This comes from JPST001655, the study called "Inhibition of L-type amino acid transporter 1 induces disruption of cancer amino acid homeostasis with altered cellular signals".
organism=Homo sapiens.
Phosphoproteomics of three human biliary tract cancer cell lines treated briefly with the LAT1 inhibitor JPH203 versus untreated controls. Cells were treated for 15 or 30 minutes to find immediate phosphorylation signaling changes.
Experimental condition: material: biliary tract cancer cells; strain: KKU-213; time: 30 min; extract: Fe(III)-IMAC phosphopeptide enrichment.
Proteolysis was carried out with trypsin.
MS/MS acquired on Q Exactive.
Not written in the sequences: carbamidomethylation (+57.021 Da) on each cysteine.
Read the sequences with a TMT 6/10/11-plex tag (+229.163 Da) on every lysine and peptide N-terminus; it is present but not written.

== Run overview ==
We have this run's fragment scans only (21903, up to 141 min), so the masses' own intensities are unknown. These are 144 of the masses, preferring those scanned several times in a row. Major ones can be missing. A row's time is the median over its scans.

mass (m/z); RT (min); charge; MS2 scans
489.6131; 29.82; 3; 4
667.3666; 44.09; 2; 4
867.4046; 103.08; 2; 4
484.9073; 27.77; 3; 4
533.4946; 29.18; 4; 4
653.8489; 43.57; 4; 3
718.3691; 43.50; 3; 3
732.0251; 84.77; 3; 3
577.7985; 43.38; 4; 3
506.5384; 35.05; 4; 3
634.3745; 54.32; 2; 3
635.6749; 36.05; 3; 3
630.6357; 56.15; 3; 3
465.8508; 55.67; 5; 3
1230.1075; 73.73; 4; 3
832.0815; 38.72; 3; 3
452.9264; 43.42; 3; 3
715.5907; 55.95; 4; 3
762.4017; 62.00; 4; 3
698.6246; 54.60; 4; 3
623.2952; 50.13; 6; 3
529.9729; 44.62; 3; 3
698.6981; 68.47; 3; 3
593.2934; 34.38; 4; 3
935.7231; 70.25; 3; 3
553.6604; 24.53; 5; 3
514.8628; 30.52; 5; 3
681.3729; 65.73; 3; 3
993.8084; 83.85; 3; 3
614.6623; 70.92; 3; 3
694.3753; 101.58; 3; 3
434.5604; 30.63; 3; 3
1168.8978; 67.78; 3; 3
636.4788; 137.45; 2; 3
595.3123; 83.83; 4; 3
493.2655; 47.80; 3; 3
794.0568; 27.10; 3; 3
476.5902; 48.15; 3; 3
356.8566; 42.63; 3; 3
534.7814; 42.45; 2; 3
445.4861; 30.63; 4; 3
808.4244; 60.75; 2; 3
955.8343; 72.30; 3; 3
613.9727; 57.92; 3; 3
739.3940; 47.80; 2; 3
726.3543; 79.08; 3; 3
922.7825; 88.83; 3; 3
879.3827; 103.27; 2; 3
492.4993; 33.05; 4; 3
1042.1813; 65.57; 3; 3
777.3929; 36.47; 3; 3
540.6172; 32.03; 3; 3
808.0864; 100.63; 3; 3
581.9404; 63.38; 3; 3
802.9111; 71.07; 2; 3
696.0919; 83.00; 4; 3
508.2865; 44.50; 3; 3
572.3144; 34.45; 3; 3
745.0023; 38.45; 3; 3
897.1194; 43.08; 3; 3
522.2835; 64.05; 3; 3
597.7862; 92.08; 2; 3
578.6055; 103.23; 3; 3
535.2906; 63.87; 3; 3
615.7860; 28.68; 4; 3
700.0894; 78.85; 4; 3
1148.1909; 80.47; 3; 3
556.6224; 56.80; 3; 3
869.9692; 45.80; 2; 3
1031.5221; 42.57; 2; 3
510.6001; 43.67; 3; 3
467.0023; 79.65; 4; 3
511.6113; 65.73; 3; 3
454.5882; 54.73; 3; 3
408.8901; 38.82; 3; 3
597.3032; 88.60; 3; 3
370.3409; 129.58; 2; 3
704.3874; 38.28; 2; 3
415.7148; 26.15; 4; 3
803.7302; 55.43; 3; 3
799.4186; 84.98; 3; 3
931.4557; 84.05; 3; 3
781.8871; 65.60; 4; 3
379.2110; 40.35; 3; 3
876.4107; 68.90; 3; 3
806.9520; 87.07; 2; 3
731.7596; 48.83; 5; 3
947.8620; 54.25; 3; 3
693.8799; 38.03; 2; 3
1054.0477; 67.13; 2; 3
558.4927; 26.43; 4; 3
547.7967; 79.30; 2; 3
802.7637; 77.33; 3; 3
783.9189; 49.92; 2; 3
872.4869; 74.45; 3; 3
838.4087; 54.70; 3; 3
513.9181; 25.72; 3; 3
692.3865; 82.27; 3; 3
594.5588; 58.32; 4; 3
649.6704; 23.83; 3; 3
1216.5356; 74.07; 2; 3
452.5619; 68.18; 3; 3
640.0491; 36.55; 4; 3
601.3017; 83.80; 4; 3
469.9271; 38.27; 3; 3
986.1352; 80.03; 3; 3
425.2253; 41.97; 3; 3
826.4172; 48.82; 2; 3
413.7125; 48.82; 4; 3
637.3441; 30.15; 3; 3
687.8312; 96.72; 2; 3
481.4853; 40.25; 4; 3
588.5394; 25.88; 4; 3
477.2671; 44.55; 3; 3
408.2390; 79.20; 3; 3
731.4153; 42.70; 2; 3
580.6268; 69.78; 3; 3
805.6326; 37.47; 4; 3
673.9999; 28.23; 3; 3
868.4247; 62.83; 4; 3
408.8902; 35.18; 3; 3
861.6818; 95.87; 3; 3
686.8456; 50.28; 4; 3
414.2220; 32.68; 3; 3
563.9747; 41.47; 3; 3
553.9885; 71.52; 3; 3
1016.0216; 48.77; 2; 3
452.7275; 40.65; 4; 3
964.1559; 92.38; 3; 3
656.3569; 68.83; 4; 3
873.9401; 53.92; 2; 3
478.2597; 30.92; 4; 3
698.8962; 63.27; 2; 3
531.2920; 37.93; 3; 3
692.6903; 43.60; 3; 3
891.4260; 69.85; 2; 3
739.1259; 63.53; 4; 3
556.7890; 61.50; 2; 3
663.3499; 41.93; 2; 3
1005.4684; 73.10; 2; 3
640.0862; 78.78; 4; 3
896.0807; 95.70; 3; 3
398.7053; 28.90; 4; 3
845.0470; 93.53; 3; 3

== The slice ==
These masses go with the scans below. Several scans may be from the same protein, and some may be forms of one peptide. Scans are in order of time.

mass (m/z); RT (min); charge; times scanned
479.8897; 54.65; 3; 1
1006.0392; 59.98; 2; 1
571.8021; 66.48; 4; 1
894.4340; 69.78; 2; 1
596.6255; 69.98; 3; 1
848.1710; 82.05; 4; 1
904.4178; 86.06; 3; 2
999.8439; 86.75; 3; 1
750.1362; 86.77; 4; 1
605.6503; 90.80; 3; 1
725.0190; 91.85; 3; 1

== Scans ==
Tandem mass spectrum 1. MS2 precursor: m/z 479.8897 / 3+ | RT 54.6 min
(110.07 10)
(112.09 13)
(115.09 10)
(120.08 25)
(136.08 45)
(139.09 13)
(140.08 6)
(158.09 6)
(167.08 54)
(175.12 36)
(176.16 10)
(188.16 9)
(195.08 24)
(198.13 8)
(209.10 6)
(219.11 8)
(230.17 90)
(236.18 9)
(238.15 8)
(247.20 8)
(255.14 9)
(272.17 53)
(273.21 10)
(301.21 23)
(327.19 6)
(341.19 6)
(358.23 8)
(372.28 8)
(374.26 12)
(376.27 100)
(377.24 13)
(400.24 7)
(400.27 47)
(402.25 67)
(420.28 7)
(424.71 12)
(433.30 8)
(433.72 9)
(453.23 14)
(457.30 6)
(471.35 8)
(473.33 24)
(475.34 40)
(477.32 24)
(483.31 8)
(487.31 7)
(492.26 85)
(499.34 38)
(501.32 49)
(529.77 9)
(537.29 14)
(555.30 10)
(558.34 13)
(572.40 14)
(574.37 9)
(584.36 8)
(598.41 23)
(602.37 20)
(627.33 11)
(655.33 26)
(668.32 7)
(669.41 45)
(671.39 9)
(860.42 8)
Assignments:
175.12,y1
272.17,y2
377.24,b1
492.26,b2
655.33,b3
158.09,y1-17
255.14,y2-17
341.19,y3-98
424.71,y7-98^2+
627.33,a3
112.09,Imm-R-17
120.08,Imm-F
136.08,Imm-Y
230.17,intact tag
Proposed peptides:
1. FDYMGRS[Phospho]PR, probability 99%
Source protein: SLIT-ROBO Rho GTPase-activating protein 3 (SRGAP3, O43295)

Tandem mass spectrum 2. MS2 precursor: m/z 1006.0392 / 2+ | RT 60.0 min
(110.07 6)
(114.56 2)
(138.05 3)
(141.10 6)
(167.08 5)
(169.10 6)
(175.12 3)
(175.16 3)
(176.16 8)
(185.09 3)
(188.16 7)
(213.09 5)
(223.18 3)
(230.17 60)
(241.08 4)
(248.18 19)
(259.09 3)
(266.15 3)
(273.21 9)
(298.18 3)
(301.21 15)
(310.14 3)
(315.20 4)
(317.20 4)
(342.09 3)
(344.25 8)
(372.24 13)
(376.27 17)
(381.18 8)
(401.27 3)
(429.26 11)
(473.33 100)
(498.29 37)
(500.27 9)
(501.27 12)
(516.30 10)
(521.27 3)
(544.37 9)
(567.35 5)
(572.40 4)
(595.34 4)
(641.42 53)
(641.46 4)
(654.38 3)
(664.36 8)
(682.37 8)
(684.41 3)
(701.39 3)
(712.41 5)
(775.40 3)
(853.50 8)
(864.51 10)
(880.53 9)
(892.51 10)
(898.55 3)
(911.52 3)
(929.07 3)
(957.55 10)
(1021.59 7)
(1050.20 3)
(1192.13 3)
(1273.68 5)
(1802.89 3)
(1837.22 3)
Assignments:
376.27,y1
473.33,y2
544.37,y3
641.42,y4
853.50,y6
1021.59,y8
301.21,b1
372.24,b2
429.26,b3
516.30,b4
498.29,b4-18
595.34,b5-18
682.37,b6-98
892.51,b8-98
273.21,a1
344.25,a2
401.27,a3
141.10,PA-28 internal
167.08,SP-18 internal
169.10,PA internal
185.09,SP internal
213.09,PD internal
266.15,PAP internal
310.14,PDP internal
381.18,PAPD internal
230.17,intact tag
Proposed peptides:
1. AAGSPS[Phospho]PLPAPDPAPK, probability 85%
2. AAGS[Phospho]PSPLPAPDPAPK, probability 10%
Source protein: Tether containing UBX domain for GLUT4 (ASPSCR1, Q9BZE9)

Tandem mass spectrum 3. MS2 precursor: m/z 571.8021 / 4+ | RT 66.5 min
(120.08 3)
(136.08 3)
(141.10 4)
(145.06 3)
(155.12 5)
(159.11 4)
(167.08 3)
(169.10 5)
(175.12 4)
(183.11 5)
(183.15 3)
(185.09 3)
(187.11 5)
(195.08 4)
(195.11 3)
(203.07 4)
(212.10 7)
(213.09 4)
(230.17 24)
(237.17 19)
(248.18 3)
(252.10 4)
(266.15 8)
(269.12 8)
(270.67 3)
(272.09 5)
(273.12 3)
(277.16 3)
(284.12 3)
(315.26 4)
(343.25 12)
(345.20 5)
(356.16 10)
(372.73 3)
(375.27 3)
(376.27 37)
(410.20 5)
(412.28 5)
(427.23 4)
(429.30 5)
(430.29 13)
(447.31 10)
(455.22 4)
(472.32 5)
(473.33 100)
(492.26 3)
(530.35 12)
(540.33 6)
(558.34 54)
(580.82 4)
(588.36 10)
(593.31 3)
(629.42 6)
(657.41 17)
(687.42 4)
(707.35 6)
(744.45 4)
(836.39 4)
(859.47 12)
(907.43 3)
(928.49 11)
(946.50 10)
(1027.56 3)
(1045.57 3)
Assignments:
376.27,y1
473.33,y2
237.17,y2^2+
588.36,y3
687.42,y4
343.25,b1
430.29,b2
558.34,b3
657.41,b4
744.45,b5
859.47,b6
946.50,b7
1045.57,b8
412.28,b2-18
540.33,b3-18
928.49,b7-18
1027.56,b8-18
315.26,a1
530.35,a3
629.42,a4
159.11,VS-28 internal
169.10,VS-18 internal
185.09,DP-28 internal
187.11,VS internal
203.07,SD internal
213.09,DP internal
230.17,intact tag
Proposed peptides:
1. LSQVSDSVS[Phospho]GQTVVDPK, probability 50%
2. LSQVSDSVSGQT[Phospho]VVDPK, probability 50%
Source protein: Pre-mRNA-processing factor 6 (PRPF6, O94906)

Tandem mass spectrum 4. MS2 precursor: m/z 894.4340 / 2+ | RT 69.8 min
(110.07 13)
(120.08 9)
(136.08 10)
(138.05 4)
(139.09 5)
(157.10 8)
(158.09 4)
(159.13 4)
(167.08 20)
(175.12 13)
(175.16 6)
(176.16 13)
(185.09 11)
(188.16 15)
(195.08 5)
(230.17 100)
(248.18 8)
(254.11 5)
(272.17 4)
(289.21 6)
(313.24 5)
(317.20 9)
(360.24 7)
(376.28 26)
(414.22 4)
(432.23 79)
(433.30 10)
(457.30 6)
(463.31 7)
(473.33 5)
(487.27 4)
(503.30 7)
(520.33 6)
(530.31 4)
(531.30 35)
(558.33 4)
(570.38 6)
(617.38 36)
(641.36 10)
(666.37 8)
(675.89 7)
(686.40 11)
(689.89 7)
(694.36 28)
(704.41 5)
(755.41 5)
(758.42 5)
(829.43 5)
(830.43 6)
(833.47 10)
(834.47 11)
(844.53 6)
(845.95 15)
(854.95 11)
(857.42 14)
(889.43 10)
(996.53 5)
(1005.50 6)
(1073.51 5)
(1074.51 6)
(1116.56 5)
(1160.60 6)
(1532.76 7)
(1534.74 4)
Assignments:
376.28,y1
433.30,y2
520.33,y3
617.38,y4
317.20,b1
432.23,b2
531.30,b3
694.36,b4
857.42,b5
686.40,y5-98
833.47,y6-98
996.53,y7-98
414.22,b2-18
1073.51,b7-98
289.21,a1
503.30,a3
666.37,a4
829.43,a5
157.10,PS-28 internal
167.08,PS-18 internal
185.09,PS internal
120.08,Imm-F
136.08,Imm-Y
230.17,intact tag
1074.51,b7-98 M+1
Proposed peptides:
1. SDVYYFS[Phospho]PSGK, probability 99%
Source protein: Methyl-CpG-binding domain protein 2 (MBD2, Q9UBB5)

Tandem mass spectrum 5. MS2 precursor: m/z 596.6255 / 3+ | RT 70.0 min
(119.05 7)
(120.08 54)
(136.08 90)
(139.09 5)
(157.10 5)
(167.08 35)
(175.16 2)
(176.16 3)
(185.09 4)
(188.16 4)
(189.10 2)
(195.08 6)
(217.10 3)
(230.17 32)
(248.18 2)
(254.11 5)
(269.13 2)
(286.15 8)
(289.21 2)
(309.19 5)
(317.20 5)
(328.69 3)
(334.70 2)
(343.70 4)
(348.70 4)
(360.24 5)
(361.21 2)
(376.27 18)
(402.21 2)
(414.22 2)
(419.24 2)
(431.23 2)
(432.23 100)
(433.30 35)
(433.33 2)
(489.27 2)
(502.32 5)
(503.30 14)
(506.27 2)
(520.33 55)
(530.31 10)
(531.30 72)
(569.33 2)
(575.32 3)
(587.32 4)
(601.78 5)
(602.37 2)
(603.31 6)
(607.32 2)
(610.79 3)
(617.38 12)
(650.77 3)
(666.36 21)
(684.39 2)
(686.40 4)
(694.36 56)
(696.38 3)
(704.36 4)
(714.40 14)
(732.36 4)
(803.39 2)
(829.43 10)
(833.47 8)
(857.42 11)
Same neutral mass as scan 4, in a different charge state and at about the same time. Shared peaks include scan 4's b2, b3, b4, b5, y1, y2, y3 and y4.
Assignments:
376.27,y1
433.30,y2
520.33,y3
617.38,y4
309.19,y4^2+
317.20,b1
432.23,b2
531.30,b3
694.36,b4
857.42,b5
502.32,y3-18
686.40,y5-98
343.70,y5-98^2+
833.47,y6-98
414.22,b2-18
289.21,a1
503.30,a3
666.36,a4
829.43,a5
157.10,PS-28 internal
167.08,PS-18 internal
185.09,PS internal
120.08,Imm-F
136.08,Imm-Y
230.17,intact tag
Proposed peptides:
1. SDVYYFS[Phospho]PSGK, probability 99%
Source protein: Methyl-CpG-binding domain protein 2 (MBD2, Q9UBB5)

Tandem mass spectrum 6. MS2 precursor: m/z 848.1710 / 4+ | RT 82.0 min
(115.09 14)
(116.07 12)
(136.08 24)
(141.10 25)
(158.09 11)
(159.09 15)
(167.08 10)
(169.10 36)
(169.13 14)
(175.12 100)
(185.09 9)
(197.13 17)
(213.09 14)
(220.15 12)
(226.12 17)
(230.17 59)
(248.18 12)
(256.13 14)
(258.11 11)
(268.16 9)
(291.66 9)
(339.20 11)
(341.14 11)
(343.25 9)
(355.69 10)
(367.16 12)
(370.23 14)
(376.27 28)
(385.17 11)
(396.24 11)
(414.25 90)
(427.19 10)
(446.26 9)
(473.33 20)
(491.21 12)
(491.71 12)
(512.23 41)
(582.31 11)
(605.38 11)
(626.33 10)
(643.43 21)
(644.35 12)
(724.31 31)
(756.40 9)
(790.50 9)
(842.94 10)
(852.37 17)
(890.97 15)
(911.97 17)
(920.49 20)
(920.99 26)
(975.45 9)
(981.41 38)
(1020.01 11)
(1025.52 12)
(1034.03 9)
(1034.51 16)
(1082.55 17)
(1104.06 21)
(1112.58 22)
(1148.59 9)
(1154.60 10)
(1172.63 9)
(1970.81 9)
Assignments:
175.12,y1
512.23,b2
724.31,b4
852.37,b5
981.41,b6
158.09,y1-17
1154.60,y9-17
414.25,b2-98
626.33,b4-98
256.13,PAS internal
341.14,PDQ internal
385.17,PASE internal
159.09,Imm-W
230.17,intact tag
Proposed peptides:
1. TT[Phospho]PDQELAPASEPVWERPWSVEEIRR via the M+2 peak, probability 55%
Source protein: WASH complex subunit 2A (WASHC2A, Q641Q2), if the peptide is right

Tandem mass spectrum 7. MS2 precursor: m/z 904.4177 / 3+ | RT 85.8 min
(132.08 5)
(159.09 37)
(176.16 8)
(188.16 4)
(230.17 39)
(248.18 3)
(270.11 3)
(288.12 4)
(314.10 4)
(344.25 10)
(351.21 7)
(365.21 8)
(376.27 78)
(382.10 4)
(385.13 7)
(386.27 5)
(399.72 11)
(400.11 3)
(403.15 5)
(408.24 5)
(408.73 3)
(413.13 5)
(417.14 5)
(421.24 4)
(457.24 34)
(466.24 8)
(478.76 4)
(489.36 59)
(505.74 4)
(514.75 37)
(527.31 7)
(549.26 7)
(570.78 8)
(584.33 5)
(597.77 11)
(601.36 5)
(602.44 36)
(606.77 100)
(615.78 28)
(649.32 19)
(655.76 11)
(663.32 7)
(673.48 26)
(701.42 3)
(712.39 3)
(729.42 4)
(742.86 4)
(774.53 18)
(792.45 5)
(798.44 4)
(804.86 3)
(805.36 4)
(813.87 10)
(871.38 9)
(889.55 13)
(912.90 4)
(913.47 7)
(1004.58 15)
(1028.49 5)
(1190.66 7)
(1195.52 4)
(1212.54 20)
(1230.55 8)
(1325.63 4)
Assignments:
376.27,y1
489.36,y2
602.44,y3
673.48,y4
774.53,y5
889.55,y6
1004.58,y7
1190.66,y8
386.27,b1
601.36,b4
729.42,b5
365.21,b5^2+
527.31,b3-17
584.33,b4-17
712.39,b5-17
798.44,b6-98
399.72,b6-98^2+
913.47,b7-98
457.24,b7-98^2+
1028.49,b8-98
514.75,b8-98^2+
655.76,b10-98^2+
701.42,a5
270.11,DTA-18 internal
288.12,DTA internal
403.15,DDTA internal
417.14,WDD internal
159.09,Imm-W
230.17,intact tag
Proposed peptides:
1. RGTGQS[Phospho]DDS[Phospho]DIWDDTALIK, probability 99%
Source protein: Survival motor neuron protein (SMN1, Q16637)

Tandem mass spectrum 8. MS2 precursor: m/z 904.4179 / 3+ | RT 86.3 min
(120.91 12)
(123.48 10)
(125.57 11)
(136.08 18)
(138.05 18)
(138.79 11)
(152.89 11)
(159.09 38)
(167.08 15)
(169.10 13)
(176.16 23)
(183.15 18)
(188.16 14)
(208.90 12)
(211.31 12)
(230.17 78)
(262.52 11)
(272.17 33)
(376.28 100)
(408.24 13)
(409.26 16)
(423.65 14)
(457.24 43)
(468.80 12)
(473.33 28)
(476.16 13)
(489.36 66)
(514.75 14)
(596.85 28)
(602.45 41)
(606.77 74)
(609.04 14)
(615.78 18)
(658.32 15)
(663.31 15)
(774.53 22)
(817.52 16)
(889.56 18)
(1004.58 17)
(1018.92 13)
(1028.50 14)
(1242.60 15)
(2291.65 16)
The same precursor as scan 7. Shared peaks include that scan's y1, y2, y3, y5, y6 and y7.
Assignments:
376.28,y1
489.36,y2
602.45,y3
774.53,y5
889.56,y6
1004.58,y7
457.24,b7-98^2+
1028.50,b8-98
514.75,b8-98^2+
159.09,Imm-W
230.17,intact tag
Proposed peptides:
1. RGTGQS[Phospho]DDS[Phospho]DIWDDTALIK, probability 65%
2. RGT[Phospho]GQSDDS[Phospho]DIWDDTALIK, probability 25%
Source protein: Survival motor neuron protein (SMN1, Q16637)

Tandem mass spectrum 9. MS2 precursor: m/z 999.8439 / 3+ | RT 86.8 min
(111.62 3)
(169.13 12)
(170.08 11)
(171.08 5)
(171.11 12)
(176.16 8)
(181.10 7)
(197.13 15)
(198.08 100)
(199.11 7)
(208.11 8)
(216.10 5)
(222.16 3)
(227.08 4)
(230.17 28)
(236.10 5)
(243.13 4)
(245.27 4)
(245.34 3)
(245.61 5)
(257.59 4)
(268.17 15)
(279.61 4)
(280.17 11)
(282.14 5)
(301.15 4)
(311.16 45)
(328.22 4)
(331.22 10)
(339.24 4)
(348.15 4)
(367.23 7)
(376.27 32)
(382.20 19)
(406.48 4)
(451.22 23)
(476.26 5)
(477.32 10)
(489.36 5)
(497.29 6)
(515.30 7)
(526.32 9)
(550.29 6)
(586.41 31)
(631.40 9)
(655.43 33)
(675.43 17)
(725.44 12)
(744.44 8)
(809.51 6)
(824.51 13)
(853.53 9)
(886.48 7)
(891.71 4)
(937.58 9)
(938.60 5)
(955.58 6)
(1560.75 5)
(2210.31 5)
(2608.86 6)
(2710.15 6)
Assignments:
376.27,y1
477.32,y2
675.43,y4
331.22,b1
515.30,b3
725.44,b5
824.51,b6
937.58,b7
744.44,y5-98
526.32,y8-98^2+
497.29,b3-18
230.17,intact tag
Proposed peptides:
1. TPSPLVLEGTIEQSS[Phospho]PPLS[Phospho]PTTK, probability 60%
2. TPSPLVLEGT[Phospho]IEQSSPPLS[Phospho]PTTK, probability 15%
3. TPSPLVLEGTIEQS[Phospho]SPPLS[Phospho]PTTK, probability 15%
Source protein: Lymphocyte-specific protein 1 (LSP1, P33241)

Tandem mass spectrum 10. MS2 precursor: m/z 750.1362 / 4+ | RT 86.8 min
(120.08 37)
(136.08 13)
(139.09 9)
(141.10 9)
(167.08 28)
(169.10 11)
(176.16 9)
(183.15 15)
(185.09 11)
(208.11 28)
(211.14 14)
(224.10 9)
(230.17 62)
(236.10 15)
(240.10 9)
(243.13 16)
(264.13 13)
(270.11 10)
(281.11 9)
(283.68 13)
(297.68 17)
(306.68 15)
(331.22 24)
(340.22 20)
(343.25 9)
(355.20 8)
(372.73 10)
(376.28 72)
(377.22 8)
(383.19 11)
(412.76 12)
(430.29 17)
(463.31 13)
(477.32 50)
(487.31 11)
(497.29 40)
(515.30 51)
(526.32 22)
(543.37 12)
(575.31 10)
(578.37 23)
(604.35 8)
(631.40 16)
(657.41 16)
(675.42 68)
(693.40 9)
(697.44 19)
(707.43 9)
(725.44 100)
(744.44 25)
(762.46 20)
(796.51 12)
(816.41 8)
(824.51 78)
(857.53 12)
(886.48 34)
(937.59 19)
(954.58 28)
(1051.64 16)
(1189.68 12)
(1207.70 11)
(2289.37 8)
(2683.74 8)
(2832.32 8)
Assignments:
376.28,y1
477.32,y2
578.37,y3
675.42,y4
575.31,y8^2+
331.22,b1
515.30,b3
725.44,b5
824.51,b6
937.59,b7
657.41,y4-18
744.44,y5-98
372.73,y5-98^2+
857.53,y6-98
954.58,y7-98
1051.64,y8-98
526.32,y8-98^2+
497.29,b3-18
707.43,b5-18
487.31,a3
697.44,a5
796.51,a6
167.08,PS-18 internal
183.15,PL-28 internal
185.09,PS internal
211.14,PL internal
243.13,LE internal
230.17,intact tag
Proposed peptides:
1. TPSPLVLEGTIEQSS[Phospho]PPLS[Phospho]PTTK, probability 60%
2. TPSPLVLEGT[Phospho]IEQSSPPLS[Phospho]PTTK, probability 25%
3. TPSPLVLEGTIEQS[Phospho]SPPLS[Phospho]PTTK, probability 10%
Source protein: Lymphocyte-specific protein 1 (LSP1, P33241)

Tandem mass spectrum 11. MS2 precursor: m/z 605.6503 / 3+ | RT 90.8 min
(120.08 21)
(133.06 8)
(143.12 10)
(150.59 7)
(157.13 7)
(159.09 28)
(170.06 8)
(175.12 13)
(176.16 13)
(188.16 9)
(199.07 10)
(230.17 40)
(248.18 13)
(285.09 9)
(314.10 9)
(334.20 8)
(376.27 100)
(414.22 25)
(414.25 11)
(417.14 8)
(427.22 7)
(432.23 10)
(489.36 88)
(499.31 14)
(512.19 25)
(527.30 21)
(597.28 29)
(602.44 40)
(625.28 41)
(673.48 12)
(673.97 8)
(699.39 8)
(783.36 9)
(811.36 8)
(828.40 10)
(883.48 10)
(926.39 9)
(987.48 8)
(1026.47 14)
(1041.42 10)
Relative to scan 7, the neutral mass is about 896.30 Da lighter. The peaks in common include scan 7's y1, y2, y3 and y4.
Assignments:
376.27,y1
489.36,y2
602.44,y3
673.48,y4
512.19,b2
625.28,b3
811.36,b4
926.39,b5
1041.42,b6
414.22,b2-98
527.30,b3-98
828.40,b5-98
597.28,a3
783.36,a4
417.14,WDD internal
159.09,Imm-W
230.17,intact tag
Proposed peptides:
1. S[Phospho]DIWDDTALIK, probability 99%
Source protein: Survival motor neuron protein (SMN1, Q16637)

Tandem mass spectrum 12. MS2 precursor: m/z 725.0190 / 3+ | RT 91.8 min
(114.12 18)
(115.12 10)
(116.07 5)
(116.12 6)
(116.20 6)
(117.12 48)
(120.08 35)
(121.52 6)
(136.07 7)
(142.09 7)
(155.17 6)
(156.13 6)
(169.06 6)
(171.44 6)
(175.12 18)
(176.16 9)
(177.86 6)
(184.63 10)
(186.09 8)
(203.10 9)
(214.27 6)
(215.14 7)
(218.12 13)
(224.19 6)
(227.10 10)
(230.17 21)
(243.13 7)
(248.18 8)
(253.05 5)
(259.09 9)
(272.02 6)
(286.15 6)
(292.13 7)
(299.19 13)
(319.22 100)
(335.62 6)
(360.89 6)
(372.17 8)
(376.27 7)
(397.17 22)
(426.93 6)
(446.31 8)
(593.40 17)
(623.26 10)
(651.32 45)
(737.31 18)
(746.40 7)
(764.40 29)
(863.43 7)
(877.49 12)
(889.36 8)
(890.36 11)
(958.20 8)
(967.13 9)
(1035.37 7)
Assignments:
175.12,y1
651.32,y5
764.40,y6
877.49,y7
397.17,b1
623.26,b3
737.31,b4
286.15,y2-17
372.17,LEE internal
136.07,Imm-Y
230.17,intact tag
Proposed peptides:
1. S[Phospho]PENSTLEEILGQYQR, probability 90%
Source protein: Serologically defined colon cancer antigen 8 (SDCCAG8, Q86SQ7)

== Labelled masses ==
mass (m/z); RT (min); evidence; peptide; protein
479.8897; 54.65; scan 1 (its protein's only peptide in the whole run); FDYMGRS[Phospho]PR; SRGAP3 (rests on one peptide)
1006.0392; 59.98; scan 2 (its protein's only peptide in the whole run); AAGSPS[Phospho]PLPAPDPAPK (site uncertain); ASPSCR1 (rests on one peptide)
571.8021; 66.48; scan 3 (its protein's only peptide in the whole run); LSQVSDSVS[Phospho]GQTVVDPK (site uncertain); PRPF6 (rests on one peptide)
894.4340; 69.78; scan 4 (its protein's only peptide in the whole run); SDVYYFS[Phospho]PSGK; MBD2 (rests on one peptide)
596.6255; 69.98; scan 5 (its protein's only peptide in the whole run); SDVYYFS[Phospho]PSGK; MBD2 (rests on one peptide)
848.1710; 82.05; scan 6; TT[Phospho]PDQELAPASEPVWERPWSVEEIRR via the M+2 peak (uncertain); WASHC2A, if the peptide is right
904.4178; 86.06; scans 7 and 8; RGTGQS[Phospho]DDS[Phospho]DIWDDTALIK; SMN1
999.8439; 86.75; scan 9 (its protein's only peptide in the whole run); TPSPLVLEGTIEQSS[Phospho]PPLS[Phospho]PTTK (site uncertain); LSP1 (rests on one peptide)
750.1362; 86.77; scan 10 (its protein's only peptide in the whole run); TPSPLVLEGTIEQSS[Phospho]PPLS[Phospho]PTTK (site uncertain); LSP1 (rests on one peptide)
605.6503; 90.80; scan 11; S[Phospho]DIWDDTALIK; SMN1
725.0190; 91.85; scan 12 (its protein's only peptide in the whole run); S[Phospho]PENSTLEEILGQYQR; SDCCAG8 (rests on one peptide)

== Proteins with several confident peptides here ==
- Scans 7, 8 and 11: 2 peptides of Survival motor neuron protein (SMN1, Q16637). These scans cover residues 23-41 of its 294 residues.